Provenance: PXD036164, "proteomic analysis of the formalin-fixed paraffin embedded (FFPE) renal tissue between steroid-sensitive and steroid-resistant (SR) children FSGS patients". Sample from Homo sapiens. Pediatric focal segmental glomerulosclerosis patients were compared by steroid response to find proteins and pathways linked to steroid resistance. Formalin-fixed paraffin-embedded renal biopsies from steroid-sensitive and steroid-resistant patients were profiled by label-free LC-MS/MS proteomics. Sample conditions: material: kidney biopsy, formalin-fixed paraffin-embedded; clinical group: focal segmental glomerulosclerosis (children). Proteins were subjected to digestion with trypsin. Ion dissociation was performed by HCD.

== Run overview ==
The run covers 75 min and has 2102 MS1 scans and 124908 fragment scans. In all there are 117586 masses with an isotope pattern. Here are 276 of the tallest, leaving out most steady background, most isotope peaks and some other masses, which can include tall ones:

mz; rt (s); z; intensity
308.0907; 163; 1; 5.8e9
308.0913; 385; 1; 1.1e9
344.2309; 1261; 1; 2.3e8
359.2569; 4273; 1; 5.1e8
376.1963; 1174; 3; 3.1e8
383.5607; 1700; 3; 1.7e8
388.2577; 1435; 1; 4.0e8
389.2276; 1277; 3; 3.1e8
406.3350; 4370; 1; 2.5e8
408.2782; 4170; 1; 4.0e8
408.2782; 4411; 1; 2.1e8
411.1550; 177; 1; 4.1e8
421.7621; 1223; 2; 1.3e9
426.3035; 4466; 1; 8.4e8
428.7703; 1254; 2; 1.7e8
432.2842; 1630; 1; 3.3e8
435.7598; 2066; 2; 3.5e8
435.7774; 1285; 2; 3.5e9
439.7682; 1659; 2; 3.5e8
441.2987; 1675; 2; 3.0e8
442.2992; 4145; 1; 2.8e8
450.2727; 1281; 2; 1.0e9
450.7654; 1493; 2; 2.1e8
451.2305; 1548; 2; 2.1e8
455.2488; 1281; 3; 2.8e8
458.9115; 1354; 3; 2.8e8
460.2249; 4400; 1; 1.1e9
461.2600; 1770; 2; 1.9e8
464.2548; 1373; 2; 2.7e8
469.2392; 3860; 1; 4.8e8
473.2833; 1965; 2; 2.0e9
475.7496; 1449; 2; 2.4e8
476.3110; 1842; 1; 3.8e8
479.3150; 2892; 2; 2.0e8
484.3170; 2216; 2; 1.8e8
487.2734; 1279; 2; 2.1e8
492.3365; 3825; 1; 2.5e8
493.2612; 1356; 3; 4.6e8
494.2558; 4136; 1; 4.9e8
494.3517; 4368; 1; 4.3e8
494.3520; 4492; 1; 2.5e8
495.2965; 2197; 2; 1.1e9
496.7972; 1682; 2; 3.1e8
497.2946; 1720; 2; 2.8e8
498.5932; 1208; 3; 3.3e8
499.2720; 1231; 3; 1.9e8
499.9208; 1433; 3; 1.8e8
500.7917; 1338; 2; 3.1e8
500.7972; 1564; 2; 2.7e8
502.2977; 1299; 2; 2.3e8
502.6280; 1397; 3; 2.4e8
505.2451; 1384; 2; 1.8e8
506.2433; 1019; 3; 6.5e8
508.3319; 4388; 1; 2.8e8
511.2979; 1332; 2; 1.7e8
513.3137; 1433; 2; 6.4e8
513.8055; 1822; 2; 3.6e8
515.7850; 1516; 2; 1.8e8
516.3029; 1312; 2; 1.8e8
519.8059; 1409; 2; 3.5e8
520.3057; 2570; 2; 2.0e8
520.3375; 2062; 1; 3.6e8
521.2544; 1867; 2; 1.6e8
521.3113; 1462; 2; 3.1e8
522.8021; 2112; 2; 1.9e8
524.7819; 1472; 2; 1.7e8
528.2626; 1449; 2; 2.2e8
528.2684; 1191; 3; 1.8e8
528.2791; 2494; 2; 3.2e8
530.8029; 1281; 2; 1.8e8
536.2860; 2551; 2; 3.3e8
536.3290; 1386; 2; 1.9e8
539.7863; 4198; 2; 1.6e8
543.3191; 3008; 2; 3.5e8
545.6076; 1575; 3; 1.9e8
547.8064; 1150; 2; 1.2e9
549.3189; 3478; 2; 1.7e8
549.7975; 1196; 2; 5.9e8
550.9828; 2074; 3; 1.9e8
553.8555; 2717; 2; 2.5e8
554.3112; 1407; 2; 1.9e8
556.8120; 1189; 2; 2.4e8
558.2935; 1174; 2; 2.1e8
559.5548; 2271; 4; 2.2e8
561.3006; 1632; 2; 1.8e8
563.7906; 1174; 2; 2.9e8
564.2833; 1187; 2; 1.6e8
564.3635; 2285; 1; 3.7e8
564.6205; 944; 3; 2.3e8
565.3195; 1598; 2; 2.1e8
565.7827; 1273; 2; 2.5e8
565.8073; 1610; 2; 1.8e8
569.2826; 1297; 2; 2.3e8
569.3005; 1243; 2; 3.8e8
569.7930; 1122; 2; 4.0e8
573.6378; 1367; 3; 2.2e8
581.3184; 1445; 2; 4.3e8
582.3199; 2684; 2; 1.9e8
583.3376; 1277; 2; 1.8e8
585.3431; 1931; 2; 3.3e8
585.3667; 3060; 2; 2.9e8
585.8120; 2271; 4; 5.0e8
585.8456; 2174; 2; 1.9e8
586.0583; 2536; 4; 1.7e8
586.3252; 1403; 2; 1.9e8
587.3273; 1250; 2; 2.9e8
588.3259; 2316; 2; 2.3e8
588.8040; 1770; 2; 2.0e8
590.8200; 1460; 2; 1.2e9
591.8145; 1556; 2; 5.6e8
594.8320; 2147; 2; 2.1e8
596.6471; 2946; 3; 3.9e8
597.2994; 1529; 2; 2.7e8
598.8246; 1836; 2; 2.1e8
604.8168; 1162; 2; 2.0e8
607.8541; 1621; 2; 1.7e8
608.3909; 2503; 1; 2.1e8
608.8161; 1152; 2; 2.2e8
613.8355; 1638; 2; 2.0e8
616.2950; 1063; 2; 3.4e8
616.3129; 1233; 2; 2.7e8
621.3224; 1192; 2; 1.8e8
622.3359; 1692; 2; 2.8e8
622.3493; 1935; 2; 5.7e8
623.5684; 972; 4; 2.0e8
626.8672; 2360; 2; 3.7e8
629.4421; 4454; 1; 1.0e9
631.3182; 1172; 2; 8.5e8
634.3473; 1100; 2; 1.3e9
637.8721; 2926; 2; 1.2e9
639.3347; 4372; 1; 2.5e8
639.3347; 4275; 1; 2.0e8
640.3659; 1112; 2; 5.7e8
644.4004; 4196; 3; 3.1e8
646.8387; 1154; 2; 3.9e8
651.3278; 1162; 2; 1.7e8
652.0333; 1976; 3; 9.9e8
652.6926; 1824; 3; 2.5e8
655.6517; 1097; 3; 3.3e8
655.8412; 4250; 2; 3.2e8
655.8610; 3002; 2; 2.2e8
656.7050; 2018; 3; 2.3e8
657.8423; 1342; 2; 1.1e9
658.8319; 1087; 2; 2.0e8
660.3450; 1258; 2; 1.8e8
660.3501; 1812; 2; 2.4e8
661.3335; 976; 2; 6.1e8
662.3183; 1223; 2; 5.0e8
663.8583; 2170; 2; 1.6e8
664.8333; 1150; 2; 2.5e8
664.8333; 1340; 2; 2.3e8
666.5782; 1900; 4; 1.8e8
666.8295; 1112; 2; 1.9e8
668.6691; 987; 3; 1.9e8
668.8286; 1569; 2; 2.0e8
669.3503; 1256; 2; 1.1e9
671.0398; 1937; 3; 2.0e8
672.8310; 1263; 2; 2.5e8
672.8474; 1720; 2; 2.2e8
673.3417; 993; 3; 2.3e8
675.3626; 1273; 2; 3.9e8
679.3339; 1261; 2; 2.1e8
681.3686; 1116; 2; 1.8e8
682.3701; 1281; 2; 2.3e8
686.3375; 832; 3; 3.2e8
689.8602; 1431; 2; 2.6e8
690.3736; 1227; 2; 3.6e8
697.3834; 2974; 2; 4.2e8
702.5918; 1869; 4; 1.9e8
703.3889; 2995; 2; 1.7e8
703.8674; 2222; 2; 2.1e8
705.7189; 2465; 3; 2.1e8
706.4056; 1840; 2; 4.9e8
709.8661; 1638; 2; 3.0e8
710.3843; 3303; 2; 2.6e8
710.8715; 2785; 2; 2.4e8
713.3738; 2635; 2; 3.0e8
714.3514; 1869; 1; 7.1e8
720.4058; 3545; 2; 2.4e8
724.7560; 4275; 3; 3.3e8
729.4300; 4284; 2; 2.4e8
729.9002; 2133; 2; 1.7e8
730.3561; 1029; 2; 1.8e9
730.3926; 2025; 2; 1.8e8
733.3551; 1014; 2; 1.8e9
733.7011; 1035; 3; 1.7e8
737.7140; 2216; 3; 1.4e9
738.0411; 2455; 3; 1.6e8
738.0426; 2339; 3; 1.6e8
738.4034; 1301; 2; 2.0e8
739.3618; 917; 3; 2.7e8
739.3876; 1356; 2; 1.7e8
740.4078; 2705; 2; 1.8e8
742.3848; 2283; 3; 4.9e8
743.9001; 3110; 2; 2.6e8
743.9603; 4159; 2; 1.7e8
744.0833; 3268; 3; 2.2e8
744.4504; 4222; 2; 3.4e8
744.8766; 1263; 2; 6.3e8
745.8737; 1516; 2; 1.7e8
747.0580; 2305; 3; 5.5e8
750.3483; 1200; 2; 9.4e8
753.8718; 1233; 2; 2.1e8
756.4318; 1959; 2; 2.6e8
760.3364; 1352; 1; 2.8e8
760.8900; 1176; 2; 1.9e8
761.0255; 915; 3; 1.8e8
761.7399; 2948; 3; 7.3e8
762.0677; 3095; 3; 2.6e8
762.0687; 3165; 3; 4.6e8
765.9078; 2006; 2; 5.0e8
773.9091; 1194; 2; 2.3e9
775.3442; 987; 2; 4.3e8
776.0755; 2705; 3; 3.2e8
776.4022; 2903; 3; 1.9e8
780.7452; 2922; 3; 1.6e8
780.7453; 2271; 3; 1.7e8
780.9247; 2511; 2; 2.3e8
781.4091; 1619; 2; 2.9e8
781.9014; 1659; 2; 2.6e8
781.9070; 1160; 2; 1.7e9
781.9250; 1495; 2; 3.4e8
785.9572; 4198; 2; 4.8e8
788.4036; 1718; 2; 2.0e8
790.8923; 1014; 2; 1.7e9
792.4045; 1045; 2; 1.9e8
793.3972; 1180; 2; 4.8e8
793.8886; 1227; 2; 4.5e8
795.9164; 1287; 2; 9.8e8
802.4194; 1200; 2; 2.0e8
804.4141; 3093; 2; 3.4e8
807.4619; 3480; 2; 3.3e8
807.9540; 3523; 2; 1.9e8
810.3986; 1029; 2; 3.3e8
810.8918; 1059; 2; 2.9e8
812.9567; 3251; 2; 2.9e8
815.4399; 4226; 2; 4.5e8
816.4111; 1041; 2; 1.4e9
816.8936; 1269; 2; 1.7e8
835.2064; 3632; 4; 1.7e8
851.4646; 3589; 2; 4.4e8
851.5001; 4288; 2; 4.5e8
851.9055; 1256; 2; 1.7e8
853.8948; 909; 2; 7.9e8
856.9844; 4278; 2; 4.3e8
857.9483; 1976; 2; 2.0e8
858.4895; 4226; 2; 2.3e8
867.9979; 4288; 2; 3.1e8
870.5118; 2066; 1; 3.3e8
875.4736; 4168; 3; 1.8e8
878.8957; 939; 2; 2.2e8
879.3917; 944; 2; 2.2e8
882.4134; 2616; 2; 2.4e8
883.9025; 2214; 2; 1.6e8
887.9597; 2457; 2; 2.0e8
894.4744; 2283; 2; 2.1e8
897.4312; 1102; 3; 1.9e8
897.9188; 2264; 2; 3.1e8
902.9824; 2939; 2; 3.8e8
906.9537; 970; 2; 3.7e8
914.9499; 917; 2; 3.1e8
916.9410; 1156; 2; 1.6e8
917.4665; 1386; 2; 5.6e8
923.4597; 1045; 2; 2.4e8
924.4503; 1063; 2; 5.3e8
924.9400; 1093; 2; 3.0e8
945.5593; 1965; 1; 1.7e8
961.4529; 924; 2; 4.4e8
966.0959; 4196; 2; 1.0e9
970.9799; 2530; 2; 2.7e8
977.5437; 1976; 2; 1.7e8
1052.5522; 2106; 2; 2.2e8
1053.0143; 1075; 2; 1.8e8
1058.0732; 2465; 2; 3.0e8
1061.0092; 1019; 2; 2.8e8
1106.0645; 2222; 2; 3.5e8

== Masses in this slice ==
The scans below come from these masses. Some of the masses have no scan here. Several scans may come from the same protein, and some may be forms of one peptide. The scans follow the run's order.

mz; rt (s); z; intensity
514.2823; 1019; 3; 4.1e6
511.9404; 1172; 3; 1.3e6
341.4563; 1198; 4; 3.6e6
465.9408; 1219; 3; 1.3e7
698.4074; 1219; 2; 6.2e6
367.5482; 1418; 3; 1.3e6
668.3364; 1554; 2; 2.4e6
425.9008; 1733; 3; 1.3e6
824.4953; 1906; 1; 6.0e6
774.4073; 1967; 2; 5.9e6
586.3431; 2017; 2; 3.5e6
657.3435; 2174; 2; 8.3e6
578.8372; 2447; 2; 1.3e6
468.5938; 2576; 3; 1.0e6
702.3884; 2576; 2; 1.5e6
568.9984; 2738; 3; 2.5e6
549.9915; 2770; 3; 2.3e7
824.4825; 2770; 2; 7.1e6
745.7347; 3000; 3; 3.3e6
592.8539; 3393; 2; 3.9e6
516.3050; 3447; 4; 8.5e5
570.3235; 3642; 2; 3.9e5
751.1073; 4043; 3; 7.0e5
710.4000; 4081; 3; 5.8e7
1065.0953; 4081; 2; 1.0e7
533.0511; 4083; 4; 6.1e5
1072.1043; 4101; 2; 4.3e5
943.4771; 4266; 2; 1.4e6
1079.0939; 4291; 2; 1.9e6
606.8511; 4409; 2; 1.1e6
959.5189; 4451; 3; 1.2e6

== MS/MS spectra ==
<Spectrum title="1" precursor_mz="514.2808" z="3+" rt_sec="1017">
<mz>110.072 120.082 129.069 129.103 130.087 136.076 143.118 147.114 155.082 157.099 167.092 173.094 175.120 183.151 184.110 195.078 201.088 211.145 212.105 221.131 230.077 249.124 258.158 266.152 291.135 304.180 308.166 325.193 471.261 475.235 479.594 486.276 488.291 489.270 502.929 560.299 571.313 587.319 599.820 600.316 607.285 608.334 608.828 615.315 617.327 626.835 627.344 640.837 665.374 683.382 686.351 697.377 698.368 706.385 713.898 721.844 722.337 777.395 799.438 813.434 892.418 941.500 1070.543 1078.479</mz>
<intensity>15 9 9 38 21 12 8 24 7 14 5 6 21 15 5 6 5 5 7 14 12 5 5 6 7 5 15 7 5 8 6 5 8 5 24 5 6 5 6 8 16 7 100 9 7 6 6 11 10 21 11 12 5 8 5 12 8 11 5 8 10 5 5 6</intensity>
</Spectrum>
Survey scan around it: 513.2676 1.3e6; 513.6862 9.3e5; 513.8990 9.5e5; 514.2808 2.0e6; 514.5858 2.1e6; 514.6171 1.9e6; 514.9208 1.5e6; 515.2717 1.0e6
Candidate: QTIQYIHPAD(cam)AVK [30%] / QTIQYIH(cam)PADAVK [10%]
The fragments leave the site open.
Source protein: RNA cytidine acetyltransferase (NAT10, Q9H0A0), if the peptide is right
Fragment ions for the leading candidate: 110.072: immonium H, 129.103: y1-H2O, 130.087: y1-NH3, 136.076: immonium Y, 147.114: y1, 212.105: b2-H2O, 325.193: b3-H2O, 471.261: b4, 489.270: y4, 560.299: y5, 599.820: y10²⁺, 600.316: y10²⁺ M+1, 698.368: y12-NH3²⁺, 777.395: y7-NH3

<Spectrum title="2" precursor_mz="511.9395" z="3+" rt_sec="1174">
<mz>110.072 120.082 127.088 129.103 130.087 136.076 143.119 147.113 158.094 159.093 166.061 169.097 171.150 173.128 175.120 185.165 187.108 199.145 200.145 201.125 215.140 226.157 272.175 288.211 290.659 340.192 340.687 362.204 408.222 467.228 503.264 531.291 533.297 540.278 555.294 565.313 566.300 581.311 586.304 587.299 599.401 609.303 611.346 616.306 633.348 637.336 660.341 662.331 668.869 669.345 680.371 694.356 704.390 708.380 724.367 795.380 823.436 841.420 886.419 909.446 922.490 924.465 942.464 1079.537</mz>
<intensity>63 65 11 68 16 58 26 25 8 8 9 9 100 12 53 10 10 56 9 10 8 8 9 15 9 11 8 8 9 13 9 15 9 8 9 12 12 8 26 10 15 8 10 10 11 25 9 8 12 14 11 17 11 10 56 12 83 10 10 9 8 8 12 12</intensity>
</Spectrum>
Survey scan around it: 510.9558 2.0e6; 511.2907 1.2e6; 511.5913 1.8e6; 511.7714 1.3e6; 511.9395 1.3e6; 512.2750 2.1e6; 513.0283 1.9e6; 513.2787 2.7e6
Candidate: QVGSISMDLQLTNK [60%]
Source protein: AP-1 complex subunit beta-1 (AP1B1, Q10567), if the peptide is right
Fragment ions: 129.103: y1-H2O, 130.087: y1-NH3, 147.113: y1, 362.204: y3, 694.356: y13-H2O²⁺

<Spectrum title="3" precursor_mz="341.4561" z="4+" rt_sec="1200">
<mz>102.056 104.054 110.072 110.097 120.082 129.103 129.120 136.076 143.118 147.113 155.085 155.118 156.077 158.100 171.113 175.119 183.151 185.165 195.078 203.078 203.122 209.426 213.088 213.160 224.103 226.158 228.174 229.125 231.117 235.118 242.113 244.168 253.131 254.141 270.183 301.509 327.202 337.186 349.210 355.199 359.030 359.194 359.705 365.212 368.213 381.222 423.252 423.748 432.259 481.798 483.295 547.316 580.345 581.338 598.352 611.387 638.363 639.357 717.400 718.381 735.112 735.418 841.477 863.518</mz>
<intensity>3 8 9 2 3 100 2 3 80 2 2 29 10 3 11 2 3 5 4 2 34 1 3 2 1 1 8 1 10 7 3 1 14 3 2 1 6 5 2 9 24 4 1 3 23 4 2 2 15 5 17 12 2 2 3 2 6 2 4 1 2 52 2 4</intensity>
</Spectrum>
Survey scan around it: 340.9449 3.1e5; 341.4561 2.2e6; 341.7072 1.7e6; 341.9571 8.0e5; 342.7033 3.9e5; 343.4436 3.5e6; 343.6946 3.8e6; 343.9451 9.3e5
Candidate: GLVMVKPGSIKPH [99%]
Source protein: Elongation factor Tu, mitochondrial (TUFM, P49411)
Fragment ions: 104.054: immonium M, 110.072: immonium H, 143.118: a2, 156.077: y1, 171.113: b2, 185.165: LV-CO internal, 203.122: VM-CO internal, 213.160: LV internal, 224.103: PGS-H2O internal, 226.158: KP internal, 231.117: VM internal, 235.118: y2-H2O, 242.113: PGS internal, 253.131: y2, 270.183: b3, 327.202: y12⁴⁺, 355.199: PGSI internal, 365.212: y10³⁺, 368.213: y7²⁺, 381.222: y3, 423.252: y8-H2O²⁺, 423.748: y8-NH3²⁺, 432.259: y8²⁺, 481.798: y9²⁺, 483.295: PGSIK internal, 547.316: y10²⁺, 580.345: PGSIKP internal, 581.338: y5, 638.363: y6, 717.400: y7-H2O, 718.381: y7-NH3, 735.418: y7, 863.518: y8

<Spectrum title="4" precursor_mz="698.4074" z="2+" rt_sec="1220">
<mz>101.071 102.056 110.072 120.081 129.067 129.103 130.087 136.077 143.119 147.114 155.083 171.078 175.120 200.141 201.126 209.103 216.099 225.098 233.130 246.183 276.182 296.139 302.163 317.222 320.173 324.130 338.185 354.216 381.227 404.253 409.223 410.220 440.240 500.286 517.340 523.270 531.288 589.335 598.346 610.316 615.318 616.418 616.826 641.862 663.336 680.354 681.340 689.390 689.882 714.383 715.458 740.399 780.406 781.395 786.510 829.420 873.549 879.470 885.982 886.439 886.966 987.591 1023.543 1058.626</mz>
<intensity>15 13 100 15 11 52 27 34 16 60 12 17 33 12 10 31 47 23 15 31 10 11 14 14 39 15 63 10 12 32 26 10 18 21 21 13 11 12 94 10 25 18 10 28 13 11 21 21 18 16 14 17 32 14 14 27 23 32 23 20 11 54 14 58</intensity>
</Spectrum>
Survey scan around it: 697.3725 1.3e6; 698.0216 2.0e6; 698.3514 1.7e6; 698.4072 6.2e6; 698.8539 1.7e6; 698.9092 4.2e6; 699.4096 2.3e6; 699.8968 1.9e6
Candidate: LSHANSAVVLSAVK [99%]
Source protein: AP-1 complex subunit beta-1 (AP1B1, Q10567) (or a close relative)
Fragment ions: 110.072: immonium H, 129.103: y1-H2O, 130.087: y1-NH3, 147.114: y1, 201.126: b2, 209.103: HA internal, 225.098: SH internal, 246.183: y2, 296.139: SHA internal, 317.222: y3, 320.173: b3-H2O, 338.185: b3, 381.227: a4, 404.253: y4, 409.223: b4, 440.240: b9²⁺, 517.340: y5, 523.270: b5, 531.288: b11-H2O²⁺, 589.335: y12-H2O²⁺, 598.346: y12²⁺, 641.862: y13²⁺, 663.336: b7-H2O, 681.340: b7, 689.390: prec-H2O²⁺, 780.406: b8, 786.510: y8, 873.549: y9, 879.470: b9, 987.591: y10, 1058.626: y11

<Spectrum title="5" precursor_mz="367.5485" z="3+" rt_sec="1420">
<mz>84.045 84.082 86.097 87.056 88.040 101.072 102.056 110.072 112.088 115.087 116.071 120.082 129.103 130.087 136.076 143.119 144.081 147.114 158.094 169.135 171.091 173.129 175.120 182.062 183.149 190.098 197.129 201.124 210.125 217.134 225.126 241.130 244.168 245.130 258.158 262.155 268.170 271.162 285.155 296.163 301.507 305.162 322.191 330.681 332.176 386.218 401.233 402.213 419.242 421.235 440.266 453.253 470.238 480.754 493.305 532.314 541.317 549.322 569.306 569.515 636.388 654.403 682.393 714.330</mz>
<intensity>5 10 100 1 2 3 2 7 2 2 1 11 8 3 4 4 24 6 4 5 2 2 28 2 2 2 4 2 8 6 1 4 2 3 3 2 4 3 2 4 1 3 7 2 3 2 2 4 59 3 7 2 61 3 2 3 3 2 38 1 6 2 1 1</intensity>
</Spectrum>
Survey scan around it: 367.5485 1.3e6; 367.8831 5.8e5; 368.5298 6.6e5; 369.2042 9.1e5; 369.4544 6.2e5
Candidate: TRPDVLPFR [99%]
Source protein: Cingulin-like protein 1 (CGNL1, Q0VF96)
Fragment ions: 86.097: immonium L/I, 88.040: immonium D, 112.088: immonium R-NH3, 120.082: immonium F, 158.094: y1-NH3, 175.120: y1, 210.125: y3²⁺, 217.134: PF-CO internal, 241.130: b2-NH3, 245.130: PF internal, 258.158: b2, 285.155: b5²⁺, 305.162: y2-NH3, 322.191: y2, 401.233: y3-H2O, 402.213: y3-NH3, 419.242: y3, 470.238: b4, 569.306: b5, 682.393: b6

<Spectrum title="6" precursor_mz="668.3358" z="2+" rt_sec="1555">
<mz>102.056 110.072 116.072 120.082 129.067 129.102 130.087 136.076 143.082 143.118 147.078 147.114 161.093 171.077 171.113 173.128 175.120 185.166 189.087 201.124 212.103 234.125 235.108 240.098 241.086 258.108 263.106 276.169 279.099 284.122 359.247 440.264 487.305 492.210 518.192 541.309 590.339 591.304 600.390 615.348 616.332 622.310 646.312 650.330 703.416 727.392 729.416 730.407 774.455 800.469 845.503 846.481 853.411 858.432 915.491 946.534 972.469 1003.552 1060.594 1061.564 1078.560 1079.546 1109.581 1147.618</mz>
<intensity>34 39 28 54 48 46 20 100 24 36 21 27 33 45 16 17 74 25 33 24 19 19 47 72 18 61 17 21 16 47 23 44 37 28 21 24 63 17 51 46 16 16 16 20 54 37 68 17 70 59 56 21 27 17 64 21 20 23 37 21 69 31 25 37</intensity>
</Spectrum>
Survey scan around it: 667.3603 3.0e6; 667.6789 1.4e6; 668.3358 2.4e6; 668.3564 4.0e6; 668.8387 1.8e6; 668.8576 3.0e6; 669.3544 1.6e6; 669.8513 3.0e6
Candidate: EQYDAELQALR [99%]
Source protein: Cingulin-like protein 1 (CGNL1, Q0VF96)
Fragment ions: 102.056: a1, 136.076: immonium Y, 175.120: y1, 240.098: b2-H2O, 241.086: b2-NH3, 258.108: b2, 359.247: y3, 487.305: y4, 518.192: b4-H2O, 600.390: y5, 729.416: y6, 800.469: y7, 915.491: y8, 1078.560: y9

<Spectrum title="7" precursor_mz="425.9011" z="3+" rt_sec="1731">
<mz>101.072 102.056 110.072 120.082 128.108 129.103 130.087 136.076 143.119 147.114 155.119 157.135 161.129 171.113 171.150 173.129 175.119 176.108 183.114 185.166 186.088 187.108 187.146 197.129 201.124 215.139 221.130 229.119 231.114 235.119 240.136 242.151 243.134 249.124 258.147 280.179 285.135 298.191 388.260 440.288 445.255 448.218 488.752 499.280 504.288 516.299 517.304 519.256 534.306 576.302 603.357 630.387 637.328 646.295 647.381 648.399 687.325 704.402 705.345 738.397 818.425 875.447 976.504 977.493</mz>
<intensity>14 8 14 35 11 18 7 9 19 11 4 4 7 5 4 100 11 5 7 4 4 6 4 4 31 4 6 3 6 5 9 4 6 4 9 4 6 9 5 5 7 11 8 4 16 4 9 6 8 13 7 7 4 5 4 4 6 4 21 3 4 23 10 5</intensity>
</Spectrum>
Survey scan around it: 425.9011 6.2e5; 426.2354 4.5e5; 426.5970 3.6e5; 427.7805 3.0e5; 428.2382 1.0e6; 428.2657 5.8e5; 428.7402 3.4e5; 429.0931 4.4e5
Candidate: no confident match

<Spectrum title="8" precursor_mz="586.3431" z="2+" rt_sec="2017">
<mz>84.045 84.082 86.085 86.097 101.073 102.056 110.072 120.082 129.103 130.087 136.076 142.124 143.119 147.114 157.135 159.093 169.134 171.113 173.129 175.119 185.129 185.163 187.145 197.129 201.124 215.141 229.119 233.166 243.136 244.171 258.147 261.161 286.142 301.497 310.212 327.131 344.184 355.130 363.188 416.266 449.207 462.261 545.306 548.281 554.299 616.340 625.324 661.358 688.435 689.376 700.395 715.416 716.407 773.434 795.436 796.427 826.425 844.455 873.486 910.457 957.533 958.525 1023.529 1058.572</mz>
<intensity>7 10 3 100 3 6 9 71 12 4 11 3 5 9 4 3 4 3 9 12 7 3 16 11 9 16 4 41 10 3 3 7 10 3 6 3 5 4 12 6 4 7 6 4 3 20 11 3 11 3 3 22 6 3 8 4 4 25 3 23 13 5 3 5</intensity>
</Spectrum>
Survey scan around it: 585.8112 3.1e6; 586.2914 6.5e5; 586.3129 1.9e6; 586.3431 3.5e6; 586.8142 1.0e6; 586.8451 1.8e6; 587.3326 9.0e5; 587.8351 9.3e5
Candidate: LTIEVAELQR [99%]
Source protein: Cingulin-like protein 1 (CGNL1, Q0VF96)
Fragment ions: 84.045: immonium E-H2O, 86.097: immonium L/I, 101.073: immonium Q, 102.056: immonium E, 175.119: y1, 187.145: a2, 197.129: b2-H2O, 215.141: b2, 310.212: b3-H2O, 344.184: TIE internal, 416.266: y3, 545.306: y4, 616.340: y5, 715.416: y6, 844.455: y7, 957.533: y8, 1058.572: y9

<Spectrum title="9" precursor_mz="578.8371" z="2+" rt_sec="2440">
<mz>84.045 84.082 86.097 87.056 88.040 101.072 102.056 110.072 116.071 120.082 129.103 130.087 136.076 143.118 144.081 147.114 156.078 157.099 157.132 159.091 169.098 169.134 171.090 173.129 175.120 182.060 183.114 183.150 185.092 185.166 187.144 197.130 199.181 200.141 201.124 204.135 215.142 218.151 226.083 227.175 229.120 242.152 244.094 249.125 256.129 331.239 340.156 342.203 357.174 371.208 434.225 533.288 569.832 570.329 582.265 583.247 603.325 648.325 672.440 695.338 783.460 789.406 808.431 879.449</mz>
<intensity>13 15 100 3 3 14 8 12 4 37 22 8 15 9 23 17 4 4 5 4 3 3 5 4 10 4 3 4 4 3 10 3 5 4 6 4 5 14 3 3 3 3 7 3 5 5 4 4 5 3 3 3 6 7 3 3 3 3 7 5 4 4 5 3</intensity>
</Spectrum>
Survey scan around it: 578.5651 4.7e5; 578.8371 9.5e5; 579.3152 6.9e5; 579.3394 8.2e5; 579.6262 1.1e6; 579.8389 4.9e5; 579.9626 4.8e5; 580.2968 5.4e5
Candidate: QDLQDLLIAK [99%]
Source protein: Cingulin-like protein 1 (CGNL1, Q0VF96)
Fragment ions: 84.045: immonium Q-NH3, 84.082: immonium K-NH3, 86.097: immonium L/I, 88.040: immonium D, 101.072: a1, 129.103: y1-H2O, 130.087: y1-NH3, 147.114: y1, 199.181: LL-CO internal, 200.141: y2-H2O, 201.124: y2-NH3, 218.151: y2, 226.083: b2-H2O, 227.175: LL internal, 229.120: DL internal, 242.152: LQ internal, 244.094: b2, 331.239: y3, 340.156: b3-NH3, 342.203: DLL internal, 357.174: b3, 569.832: prec-H2O²⁺, 570.329: prec-NH3²⁺, 582.265: b5-H2O, 583.247: b5-NH3, 672.440: y6, 695.338: b6-H2O, 783.460: y7-NH3, 808.431: b7-H2O

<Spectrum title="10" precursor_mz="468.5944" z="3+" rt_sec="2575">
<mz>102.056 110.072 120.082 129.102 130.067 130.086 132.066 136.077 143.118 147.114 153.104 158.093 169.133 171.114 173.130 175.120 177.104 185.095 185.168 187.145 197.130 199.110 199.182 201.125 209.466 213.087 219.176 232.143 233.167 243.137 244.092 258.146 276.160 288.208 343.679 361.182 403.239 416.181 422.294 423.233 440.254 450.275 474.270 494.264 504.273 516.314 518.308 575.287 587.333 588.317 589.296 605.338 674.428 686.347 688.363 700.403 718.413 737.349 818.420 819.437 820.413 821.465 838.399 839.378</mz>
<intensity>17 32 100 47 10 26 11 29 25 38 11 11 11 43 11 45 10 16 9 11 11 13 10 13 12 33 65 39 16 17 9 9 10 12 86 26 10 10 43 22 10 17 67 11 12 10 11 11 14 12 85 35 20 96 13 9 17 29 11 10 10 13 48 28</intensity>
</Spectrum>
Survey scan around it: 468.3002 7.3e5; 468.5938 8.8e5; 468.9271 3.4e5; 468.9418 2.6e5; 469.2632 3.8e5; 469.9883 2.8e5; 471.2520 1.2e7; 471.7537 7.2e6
Candidate: KIEFSLPDLEGR [99%]
Source protein: 26S proteasome regulatory subunit 7 (PSMC2, P35998)
Fragment ions: 102.056: immonium E, 120.082: immonium F, 158.093: y1-NH3, 175.120: y1, 232.143: y2, 343.679: y6²⁺, 361.182: y3, 474.270: y4, 589.296: y5, 605.338: b5, 686.347: y6, 700.403: b6-H2O, 718.413: b6

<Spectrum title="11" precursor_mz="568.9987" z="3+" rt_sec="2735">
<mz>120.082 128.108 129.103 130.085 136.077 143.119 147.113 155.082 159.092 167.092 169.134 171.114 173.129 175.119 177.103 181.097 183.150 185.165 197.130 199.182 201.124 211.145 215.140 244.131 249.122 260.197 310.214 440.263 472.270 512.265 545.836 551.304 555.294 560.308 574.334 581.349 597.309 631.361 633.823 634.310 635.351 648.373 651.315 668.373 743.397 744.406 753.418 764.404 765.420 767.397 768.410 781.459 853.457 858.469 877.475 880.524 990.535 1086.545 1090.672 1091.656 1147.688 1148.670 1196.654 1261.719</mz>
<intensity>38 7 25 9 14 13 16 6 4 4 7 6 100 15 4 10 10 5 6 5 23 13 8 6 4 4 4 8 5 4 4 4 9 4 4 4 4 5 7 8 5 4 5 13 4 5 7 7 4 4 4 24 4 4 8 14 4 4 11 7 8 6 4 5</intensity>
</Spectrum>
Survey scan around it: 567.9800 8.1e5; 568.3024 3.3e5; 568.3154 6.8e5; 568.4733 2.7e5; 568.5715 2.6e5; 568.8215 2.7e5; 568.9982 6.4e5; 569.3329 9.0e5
Candidate: TVSGVNGPLVILDH(cam)VK [75%]
Source protein: V-type proton ATPase subunit B, brain isoform (ATP6V1B2, P21281), if the peptide is right
Fragment ions: 129.103: y1-H2O, 130.085: y1-NH3, 147.113: y1, 155.082: GP internal, 173.129: a2, 183.150: PL-CO internal, 201.124: b2, 211.145: PL internal, 244.131: VSG internal, 310.214: PLV internal, 440.263: y3, 545.836: y9²⁺, 555.294: y4, 597.309: b7-H2O, 631.361: y11²⁺, 668.373: y5, 744.406: y14-NH3²⁺, 781.459: y6, 880.524: y7, 1090.672: y9, 1147.688: y10, 1261.719: y11

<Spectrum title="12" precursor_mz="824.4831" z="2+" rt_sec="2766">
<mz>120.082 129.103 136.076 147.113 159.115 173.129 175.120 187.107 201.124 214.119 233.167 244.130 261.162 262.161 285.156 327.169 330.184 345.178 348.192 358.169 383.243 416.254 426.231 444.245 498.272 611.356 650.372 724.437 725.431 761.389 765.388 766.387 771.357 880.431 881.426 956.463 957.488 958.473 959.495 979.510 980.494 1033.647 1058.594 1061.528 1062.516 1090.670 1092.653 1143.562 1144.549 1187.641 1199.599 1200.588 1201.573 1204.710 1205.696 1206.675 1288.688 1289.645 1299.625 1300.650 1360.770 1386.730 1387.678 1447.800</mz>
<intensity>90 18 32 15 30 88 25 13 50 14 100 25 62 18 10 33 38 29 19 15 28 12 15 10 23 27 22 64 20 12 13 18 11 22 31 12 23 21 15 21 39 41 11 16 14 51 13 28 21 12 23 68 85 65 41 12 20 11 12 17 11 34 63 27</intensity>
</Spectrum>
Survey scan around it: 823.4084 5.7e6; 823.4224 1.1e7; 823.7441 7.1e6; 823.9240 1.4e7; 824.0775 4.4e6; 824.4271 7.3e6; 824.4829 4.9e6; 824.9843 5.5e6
Candidate: TVSGVNGPLVILDHVK [99%]
Source protein: V-type proton ATPase subunit B, brain isoform (ATP6V1B2, P21281)
Fragment ions: 129.103: y1-H2O, 147.113: y1, 173.129: a2, 201.124: b2, 244.130: VSG internal, 327.169: b4-H2O, 345.178: b4, 383.243: y3, 416.254: a5, 426.231: b5-H2O, 444.245: b5, 498.272: y4, 611.356: y5, 724.437: y6, 1033.647: y9, 1090.670: y10, 1204.710: y11

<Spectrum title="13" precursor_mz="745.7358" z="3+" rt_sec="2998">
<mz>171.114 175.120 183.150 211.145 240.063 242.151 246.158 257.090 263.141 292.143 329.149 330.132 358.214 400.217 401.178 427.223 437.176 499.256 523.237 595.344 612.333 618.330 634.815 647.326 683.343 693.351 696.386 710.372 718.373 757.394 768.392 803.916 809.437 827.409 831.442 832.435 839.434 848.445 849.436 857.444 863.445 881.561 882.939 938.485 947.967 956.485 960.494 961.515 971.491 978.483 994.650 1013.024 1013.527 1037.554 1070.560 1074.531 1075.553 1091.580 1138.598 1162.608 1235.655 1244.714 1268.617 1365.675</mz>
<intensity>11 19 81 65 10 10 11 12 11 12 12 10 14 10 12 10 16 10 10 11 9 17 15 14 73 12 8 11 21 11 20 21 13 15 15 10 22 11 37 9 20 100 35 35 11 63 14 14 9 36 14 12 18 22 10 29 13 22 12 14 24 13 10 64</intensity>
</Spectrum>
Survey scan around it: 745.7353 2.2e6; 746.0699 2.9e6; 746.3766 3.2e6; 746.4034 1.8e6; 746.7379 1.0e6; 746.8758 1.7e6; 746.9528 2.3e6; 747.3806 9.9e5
Candidate: IPIFSAAGLPH(cam)NEIAAQIC(cam)R [90%]
Source protein: V-type proton ATPase subunit B, brain isoform (ATP6V1B2, P21281) (or a close relative)
Fragment ions: 171.114: GL internal, 175.120: y1, 183.150: a2, 211.145: b2, 242.151: QI internal, 292.143: PH(cam) internal, 358.214: PIF internal, 634.815: y10²⁺, 647.326: y5, 683.343: y11²⁺, 718.373: y6, 768.392: y13²⁺, 803.916: y14²⁺, 831.442: y7, 839.434: y15²⁺, 882.939: y16²⁺, 947.967: y17-NH3²⁺, 956.485: y17²⁺, 960.494: y8, 1013.024: y18²⁺, 1013.527: y18²⁺ M+1, 1074.531: y9, 1268.617: y10, 1365.675: y11

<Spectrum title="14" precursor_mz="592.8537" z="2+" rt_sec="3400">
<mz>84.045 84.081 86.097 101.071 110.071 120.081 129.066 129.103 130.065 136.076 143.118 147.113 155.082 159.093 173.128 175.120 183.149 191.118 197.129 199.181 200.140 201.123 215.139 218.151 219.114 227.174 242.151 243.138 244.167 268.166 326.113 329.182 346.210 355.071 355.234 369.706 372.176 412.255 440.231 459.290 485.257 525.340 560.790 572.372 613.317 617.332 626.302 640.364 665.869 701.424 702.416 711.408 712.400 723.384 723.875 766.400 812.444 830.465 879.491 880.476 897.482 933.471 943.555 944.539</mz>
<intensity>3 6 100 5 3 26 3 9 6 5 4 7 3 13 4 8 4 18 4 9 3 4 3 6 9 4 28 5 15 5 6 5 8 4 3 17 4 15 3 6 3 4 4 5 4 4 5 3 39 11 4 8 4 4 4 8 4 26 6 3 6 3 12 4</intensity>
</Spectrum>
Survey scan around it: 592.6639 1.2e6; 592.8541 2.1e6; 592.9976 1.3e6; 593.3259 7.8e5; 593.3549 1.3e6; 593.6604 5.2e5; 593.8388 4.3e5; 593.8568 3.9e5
Candidate: GALIEELLQAK [99%]
Source protein: Cingulin-like protein 1 (CGNL1, Q0VF96)
Fragment ions: 84.045: immonium E-H2O, 84.081: immonium K-NH3, 86.097: immonium L/I, 101.071: a2, 129.066: b2, 129.103: y1-H2O, 147.113: y1, 199.181: LI-CO internal, 200.140: y2-H2O, 201.123: y2-NH3, 218.151: y2, 227.174: LI internal, 242.151: b3, 329.182: y3-NH3, 346.210: y3, 355.234: b4, 372.176: IEE internal, 459.290: y4, 572.372: y5, 613.317: b6, 701.424: y6, 812.444: y7-H2O, 830.465: y7, 943.555: y8

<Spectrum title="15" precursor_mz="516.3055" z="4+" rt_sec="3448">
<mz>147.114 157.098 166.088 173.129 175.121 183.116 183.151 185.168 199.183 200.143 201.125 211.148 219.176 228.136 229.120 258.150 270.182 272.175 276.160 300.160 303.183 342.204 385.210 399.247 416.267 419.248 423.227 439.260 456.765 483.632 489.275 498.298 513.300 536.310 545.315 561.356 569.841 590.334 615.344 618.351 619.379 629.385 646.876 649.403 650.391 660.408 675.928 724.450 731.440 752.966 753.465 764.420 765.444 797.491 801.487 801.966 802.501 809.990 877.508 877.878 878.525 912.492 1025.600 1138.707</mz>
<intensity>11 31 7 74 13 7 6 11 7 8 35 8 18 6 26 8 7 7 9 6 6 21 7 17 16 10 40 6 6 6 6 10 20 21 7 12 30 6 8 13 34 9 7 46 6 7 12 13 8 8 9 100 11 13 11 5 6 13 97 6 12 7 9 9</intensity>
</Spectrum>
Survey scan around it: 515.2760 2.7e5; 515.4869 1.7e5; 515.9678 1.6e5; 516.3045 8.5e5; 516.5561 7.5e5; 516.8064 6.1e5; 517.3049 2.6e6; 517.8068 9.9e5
Compared with scan 12, this peptide measures about 414.24 Da heavier. The peaks in common include that scan's b2. Shifted by that mass: scan 12's y1 to 561.356 (y4 here), y3 to 797.491 (y6 here), y4 to 912.492 (y7 here), y5 to 1025.600 (y8 here).
Candidate: TVSGVNGPLVILDHVK(me)FPR [90%]
Source protein: V-type proton ATPase subunit B, brain isoform (ATP6V1B2, P21281)
Fragment ions: 173.129: a2, 175.121: y1, 183.116: b2-H2O, 201.125: b2, 272.175: y2, 342.204: ILD internal, 399.247: y6²⁺, 419.248: y3, 456.765: y7²⁺, 513.300: y8²⁺, 561.356: y4, 569.841: y9²⁺, 619.379: y10²⁺, 660.408: y5, 675.928: y11²⁺, 724.450: y12²⁺, 752.966: y13²⁺, 753.465: y13²⁺ M+1, 797.491: y6, 809.990: y14²⁺, 912.492: y7, 1025.600: y8, 1138.707: y9

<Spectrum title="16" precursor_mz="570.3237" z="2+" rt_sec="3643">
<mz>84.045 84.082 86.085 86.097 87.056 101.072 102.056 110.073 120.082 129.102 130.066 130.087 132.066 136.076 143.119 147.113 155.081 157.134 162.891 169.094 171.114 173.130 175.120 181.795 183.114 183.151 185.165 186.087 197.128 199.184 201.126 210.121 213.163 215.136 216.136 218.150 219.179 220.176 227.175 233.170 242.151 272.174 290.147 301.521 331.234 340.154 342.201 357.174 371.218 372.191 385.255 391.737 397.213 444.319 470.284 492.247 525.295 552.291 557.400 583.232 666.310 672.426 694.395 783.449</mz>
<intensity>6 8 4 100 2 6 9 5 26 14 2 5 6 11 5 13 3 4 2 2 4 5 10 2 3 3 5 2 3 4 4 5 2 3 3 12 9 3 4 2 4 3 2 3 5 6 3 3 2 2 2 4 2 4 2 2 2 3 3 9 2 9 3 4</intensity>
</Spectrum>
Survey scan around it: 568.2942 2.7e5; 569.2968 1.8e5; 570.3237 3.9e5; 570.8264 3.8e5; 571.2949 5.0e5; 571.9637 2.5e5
Compared with scan 9, this peptide measures about 17.03 Da lighter. The peaks in common include scan 9's y1, y2, y3 and y6. Moved by the same mass: that scan's b3 to 340.154.
Candidate: (pyro)-QDLQDLLIAK [99%]
Source protein: Cingulin-like protein 1 (CGNL1, Q0VF96)
Fragment ions: 84.045: a1, 84.082: immonium K-NH3, 86.097: immonium L/I, 101.072: immonium Q, 129.102: y1-H2O, 130.087: y1-NH3, 147.113: y1, 201.126: y2-NH3, 218.150: y2, 227.175: LL internal, 242.151: LQ internal, 331.234: y3, 340.154: b3, 342.201: DLL internal, 357.174: DLQ internal, 391.737: y7-H2O²⁺, 444.319: y4, 557.400: y5, 583.232: b5, 672.426: y6, 783.449: y7-NH3

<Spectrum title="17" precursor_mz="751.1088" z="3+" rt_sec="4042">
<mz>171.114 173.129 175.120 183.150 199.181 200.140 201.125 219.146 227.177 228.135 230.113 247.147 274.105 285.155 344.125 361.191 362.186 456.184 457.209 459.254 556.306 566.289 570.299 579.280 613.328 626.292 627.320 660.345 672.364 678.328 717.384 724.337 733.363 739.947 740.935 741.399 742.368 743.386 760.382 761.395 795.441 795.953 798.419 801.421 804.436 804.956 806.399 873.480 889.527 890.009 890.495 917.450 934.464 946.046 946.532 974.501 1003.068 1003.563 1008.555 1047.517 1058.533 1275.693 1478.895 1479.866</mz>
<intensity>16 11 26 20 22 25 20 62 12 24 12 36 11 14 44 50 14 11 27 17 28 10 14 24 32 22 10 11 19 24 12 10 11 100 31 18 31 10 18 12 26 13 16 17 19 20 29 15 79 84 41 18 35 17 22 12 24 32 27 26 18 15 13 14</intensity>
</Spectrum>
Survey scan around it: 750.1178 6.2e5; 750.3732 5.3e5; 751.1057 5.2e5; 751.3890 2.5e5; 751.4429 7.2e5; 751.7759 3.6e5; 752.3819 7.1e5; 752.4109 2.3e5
Candidate: FVNLGIEPPK(me)GVLLFGPPGTGK [35%]
Source protein: 26S proteasome regulatory subunit 7 (PSMC2, P35998), if the peptide is right
Fragment ions: 219.146: a2, 247.147: b2, 285.155: NLG internal, 361.191: b3, 459.254: y5, 556.306: y6, 613.328: y7, 739.947: y15²⁺, 743.386: y8-NH3, 795.441: y16-H2O²⁺, 795.953: y16-NH3²⁺, 873.480: y9, 889.527: y18²⁺, 946.046: y19²⁺, 1003.068: y20²⁺, 1003.563: y20²⁺ M+1, 1478.895: y15

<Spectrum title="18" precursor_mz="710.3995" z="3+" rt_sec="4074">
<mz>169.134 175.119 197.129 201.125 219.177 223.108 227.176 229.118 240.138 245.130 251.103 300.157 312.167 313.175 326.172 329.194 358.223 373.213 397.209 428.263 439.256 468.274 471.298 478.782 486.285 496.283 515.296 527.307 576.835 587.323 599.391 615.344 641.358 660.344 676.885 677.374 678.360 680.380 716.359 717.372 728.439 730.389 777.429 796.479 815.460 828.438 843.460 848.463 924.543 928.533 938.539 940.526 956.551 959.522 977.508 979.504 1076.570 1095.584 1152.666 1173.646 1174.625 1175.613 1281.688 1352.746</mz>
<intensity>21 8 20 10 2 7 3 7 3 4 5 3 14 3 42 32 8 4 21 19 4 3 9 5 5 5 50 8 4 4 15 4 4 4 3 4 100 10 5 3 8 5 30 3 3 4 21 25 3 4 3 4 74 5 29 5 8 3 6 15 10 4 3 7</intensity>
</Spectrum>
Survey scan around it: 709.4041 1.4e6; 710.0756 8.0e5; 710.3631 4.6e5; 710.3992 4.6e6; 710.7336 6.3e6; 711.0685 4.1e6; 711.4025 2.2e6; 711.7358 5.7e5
Candidate: DLEKPFLLPVEAVYSVPGR [99%]
Source protein: Elongation factor Tu, mitochondrial (TUFM, P49411)
Fragment ions: 169.134: PV-CO internal, 175.119: y1, 197.129: PV internal, 201.125: a2, 223.108: YS-CO internal, 227.176: LL internal, 229.118: b2, 245.130: PF internal, 251.103: YS internal, 300.157: VEA internal, 312.167: y3-NH3, 326.172: PVE internal, 329.194: y3, 397.209: PVEA internal, 428.263: y4, 439.256: LPVE internal, 471.298: PFLL internal, 478.782: b8²⁺, 515.296: y5, 527.307: b9²⁺, 576.835: b10²⁺, 587.323: y11²⁺, 641.358: b11²⁺, 660.344: y6-H2O, 676.885: b12²⁺, 678.360: y6, 730.389: b6, 777.429: y7, 843.460: b7, 848.463: y8, 938.539: b8-H2O, 940.526: b17-H2O²⁺, 956.551: b8, 977.508: y9, 1076.570: y10, 1152.666: b10, 1173.646: y11, 1281.688: b11, 1352.746: b12

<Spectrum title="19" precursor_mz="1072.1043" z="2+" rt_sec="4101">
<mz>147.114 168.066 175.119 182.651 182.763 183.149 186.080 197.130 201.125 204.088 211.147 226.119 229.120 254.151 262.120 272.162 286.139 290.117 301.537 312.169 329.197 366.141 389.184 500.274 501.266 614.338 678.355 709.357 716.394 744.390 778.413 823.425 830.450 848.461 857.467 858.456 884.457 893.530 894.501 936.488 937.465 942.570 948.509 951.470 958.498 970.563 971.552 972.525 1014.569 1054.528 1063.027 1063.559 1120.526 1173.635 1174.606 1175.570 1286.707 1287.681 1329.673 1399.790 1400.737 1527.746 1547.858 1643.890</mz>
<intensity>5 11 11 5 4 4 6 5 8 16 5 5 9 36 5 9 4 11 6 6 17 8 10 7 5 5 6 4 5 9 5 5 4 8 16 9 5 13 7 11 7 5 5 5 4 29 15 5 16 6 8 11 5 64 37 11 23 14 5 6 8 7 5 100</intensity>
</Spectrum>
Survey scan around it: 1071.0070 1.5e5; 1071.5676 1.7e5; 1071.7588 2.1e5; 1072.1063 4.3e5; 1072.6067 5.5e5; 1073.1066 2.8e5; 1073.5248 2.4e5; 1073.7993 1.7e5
Compared with scan 18, the neutral mass is about 14.02 Da heavier. Shared peaks include that scan's b2, y1, y3, y6, y8 and y11. Shifted by that mass: scan 18's b6 to 744.390, b7 to 857.467, b8 to 970.563.
Candidate: DLEK(me)PFLLPVEAVYSVPGR [85%]
Source protein: Elongation factor Tu, mitochondrial (TUFM, P49411)
Fragment ions: 175.119: y1, 197.130: PV internal, 201.125: a2, 229.120: b2, 254.151: VPG internal, 272.162: EK(me) internal, 312.169: y3-NH3, 329.197: y3, 500.274: b4, 678.355: y6, 716.394: a6, 744.390: b6, 830.450: y8-H2O, 848.461: y8, 857.467: b7, 858.456: b15²⁺, 893.530: y16²⁺, 942.570: a8, 970.563: b8, 1014.569: y18²⁺, 1173.635: y11, 1286.707: y12, 1399.790: y13, 1643.890: y15

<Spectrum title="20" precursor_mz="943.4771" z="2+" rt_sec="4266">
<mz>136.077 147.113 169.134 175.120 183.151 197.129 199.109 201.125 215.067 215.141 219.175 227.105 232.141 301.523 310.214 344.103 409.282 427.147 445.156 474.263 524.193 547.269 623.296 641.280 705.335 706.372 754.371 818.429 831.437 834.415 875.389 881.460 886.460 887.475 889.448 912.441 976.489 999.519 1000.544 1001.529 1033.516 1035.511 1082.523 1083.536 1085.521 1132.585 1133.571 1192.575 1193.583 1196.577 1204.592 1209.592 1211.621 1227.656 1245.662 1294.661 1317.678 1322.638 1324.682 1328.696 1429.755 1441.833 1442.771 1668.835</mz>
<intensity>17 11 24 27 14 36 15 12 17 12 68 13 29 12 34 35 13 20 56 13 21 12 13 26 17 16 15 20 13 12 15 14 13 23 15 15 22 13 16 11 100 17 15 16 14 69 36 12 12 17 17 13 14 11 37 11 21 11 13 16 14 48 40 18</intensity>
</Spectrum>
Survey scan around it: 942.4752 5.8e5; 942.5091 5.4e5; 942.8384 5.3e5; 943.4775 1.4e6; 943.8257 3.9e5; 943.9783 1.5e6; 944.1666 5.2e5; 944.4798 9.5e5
Candidate: (fo)-GEETPVIVGSALC(cam)ALEGR [90%]
Source protein: Elongation factor Tu, mitochondrial (TUFM, P49411)
Fragment ions: 175.120: y1, 215.067: b2, 232.141: y2, 310.214: PVI internal, 344.103: b3, 409.282: PVIV internal, 427.147: b4-H2O, 445.156: b4, 474.263: y4, 524.193: b5-H2O, 641.280: b6, 705.335: y6, 754.371: b7, 818.429: y7, 889.448: y8, 976.489: y9, 1033.516: y10, 1132.585: y11, 1227.656: y12-H2O, 1245.662: y12

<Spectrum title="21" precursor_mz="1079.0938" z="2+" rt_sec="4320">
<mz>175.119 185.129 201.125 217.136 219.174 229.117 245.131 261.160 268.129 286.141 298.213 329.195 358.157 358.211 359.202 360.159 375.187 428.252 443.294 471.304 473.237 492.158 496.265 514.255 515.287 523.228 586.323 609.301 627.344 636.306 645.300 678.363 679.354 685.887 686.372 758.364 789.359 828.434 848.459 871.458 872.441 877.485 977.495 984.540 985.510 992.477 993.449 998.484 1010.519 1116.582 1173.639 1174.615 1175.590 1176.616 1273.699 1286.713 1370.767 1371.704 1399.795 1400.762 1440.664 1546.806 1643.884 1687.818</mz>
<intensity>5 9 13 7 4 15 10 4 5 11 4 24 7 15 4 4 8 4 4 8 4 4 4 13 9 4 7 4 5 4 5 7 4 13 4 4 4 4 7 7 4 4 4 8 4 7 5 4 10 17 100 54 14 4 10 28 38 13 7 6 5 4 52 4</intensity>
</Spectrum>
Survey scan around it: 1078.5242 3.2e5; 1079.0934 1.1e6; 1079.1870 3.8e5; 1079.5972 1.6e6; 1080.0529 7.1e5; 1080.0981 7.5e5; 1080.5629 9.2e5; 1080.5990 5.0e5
Compared with scan 18, the neutral mass is about 28.00 Da heavier. The peaks in common include scan 18's b2, y1, y3, y5, y6, y8, y9 and y11. Moved by the same mass: scan 18's b7 to 871.458, b8 to 984.540.
Candidate: DLEK(fo)PFLLPVEAVYSVPGR [90%]
Source protein: Elongation factor Tu, mitochondrial (TUFM, P49411)
Fragment ions: 175.119: y1, 201.125: a2, 229.117: b2, 261.160: FL internal, 268.129: EK(fo)-H2O internal, 286.141: EK(fo) internal, 329.195: y3, 358.157: b3, 358.211: PFL internal, 514.255: b4, 515.287: y5, 678.363: y6, 758.364: b6, 848.459: y8, 871.458: b7, 977.495: y9, 984.540: b8, 1173.639: y11, 1286.713: y12, 1399.795: y13, 1643.884: y15

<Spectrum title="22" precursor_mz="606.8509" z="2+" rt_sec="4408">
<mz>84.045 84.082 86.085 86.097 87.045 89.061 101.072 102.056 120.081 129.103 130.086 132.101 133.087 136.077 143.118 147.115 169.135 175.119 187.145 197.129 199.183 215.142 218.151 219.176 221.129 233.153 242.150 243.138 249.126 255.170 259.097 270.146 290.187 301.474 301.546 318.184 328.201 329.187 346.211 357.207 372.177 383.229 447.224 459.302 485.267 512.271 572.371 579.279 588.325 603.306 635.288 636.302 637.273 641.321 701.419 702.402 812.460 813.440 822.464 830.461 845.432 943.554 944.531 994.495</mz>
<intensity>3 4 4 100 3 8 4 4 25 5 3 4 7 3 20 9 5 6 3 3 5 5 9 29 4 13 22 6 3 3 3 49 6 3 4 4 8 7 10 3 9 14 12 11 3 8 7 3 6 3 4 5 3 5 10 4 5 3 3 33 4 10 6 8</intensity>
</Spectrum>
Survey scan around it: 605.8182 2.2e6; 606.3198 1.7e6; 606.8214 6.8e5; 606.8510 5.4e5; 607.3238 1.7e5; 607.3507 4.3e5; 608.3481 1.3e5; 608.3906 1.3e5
Compared with scan 14, this peptide measures about 27.99 Da heavier. Recurring here: that scan's y1, y2, y3, y5, y6, y7 and y8. Shifted by that mass: that scan's b3 to 270.146, b4 to 383.229, b6 to 641.321.
Candidate: (fo)-GALIEELLQAK [85%]
Source protein: Cingulin-like protein 1 (CGNL1, Q0VF96)
Fragment ions: 84.045: immonium E-H2O, 84.082: immonium K-NH3, 86.097: immonium L/I, 101.072: immonium Q, 102.056: immonium E, 129.103: y1-H2O, 130.086: y1-NH3, 147.115: y1, 218.151: y2, 242.150: a3, 270.146: b3, 328.201: y3-H2O, 329.187: y3-NH3, 346.211: y3, 372.177: IEE internal, 383.229: b4, 512.271: b5, 572.371: y5, 641.321: b6, 701.419: y6, 812.460: y7-H2O, 813.440: y7-NH3, 830.461: y7, 943.554: y8

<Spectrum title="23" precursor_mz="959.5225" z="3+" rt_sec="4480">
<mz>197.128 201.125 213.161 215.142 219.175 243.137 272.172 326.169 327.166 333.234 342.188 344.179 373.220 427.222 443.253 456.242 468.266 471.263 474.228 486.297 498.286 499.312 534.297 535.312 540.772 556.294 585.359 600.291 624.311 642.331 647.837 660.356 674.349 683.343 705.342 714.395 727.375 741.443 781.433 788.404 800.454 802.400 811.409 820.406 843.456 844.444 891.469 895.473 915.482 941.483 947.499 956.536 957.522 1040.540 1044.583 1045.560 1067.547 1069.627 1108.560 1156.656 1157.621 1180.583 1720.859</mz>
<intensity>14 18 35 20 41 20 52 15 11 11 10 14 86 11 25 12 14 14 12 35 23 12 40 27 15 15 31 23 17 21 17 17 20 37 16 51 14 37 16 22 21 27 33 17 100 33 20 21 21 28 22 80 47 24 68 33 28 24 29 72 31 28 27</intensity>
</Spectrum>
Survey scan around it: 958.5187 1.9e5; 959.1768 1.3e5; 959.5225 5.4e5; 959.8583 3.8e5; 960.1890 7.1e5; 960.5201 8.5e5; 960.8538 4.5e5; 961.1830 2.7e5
Candidate: VLETPQEIHTVSSEAVSLLEEVITPR [90%]
Source protein: RNA cytidine acetyltransferase (NAT10, Q9H0A0)
Fragment ions: 213.161: b2, 272.172: y2, 326.169: LET-H2O internal, 327.166: TPQ internal, 344.179: LET internal, 373.220: y3, 443.253: b4, 486.297: y4, 535.312: y9²⁺, 802.400: b15-H2O²⁺, 811.409: b15²⁺, 843.456: y7, 915.482: y17²⁺, 956.536: y8, 1069.627: y9, 1156.656: y10, 1720.859: b16

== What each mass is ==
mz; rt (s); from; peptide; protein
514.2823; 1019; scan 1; QTIQYIHPAD(cam)AVK (only a guess); NAT10, if the peptide is right
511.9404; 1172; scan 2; QVGSISMDLQLTNK (uncertain); AP1B1, if the peptide is right
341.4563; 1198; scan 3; GLVMVKPGSIKPH; TUFM
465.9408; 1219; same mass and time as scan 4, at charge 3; LSHANSAVVLSAVK; AP1B1 (or a close relative)
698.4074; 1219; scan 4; LSHANSAVVLSAVK; AP1B1 (or a close relative)
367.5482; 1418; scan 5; TRPDVLPFR; CGNL1
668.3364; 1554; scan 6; EQYDAELQALR; CGNL1
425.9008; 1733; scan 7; not assigned; -
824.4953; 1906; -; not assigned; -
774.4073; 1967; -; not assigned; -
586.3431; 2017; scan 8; LTIEVAELQR; CGNL1
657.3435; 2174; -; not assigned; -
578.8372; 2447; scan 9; QDLQDLLIAK; CGNL1
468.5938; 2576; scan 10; KIEFSLPDLEGR; PSMC2
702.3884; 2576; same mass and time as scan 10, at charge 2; KIEFSLPDLEGR; PSMC2
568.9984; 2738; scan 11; TVSGVNGPLVILDH(cam)VK (uncertain); ATP6V1B2, if the peptide is right
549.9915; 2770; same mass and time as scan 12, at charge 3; TVSGVNGPLVILDHVK; ATP6V1B2
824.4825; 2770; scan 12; TVSGVNGPLVILDHVK; ATP6V1B2
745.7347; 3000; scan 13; IPIFSAAGLPH(cam)NEIAAQIC(cam)R; ATP6V1B2 (or a close relative)
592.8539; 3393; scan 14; GALIEELLQAK; CGNL1
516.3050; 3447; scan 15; TVSGVNGPLVILDHVK(me)FPR; ATP6V1B2
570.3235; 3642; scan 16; (pyro)-QDLQDLLIAK; CGNL1
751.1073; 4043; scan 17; FVNLGIEPPK(me)GVLLFGPPGTGK (only a guess); PSMC2, if the peptide is right
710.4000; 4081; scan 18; DLEKPFLLPVEAVYSVPGR; TUFM
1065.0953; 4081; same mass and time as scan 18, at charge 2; DLEKPFLLPVEAVYSVPGR; TUFM
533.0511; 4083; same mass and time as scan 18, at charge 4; DLEKPFLLPVEAVYSVPGR; TUFM
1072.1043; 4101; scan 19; DLEK(me)PFLLPVEAVYSVPGR; TUFM
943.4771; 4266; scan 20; (fo)-GEETPVIVGSALC(cam)ALEGR; TUFM
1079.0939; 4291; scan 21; DLEK(fo)PFLLPVEAVYSVPGR; TUFM
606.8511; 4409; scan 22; (fo)-GALIEELLQAK; CGNL1
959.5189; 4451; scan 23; VLETPQEIHTVSSEAVSLLEEVITPR; NAT10

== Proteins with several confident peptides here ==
- Scans 3, 18, 19, 20 and 21: 3 peptides of Elongation factor Tu, mitochondrial (TUFM, P49411). These scans cover residues 213-230, 256-274 and 340-352 of its 455 residues.
- Scans 5, 6, 8, 9, 14, 16 and 22: 5 peptides of Cingulin-like protein 1 (CGNL1, Q0VF96). These scans cover residues 271-279, 619-628, 726-746 and 783-793 of its 1302 residues.
- Scans 12, 13 and 15: 3 peptides of V-type proton ATPase subunit B, brain isoform (ATP6V1B2, P21281). These scans cover residues 49-67 and 189-208 of its 511 residues. 1 of the peptides could also come from a close relative. Scan 11 may belong here too.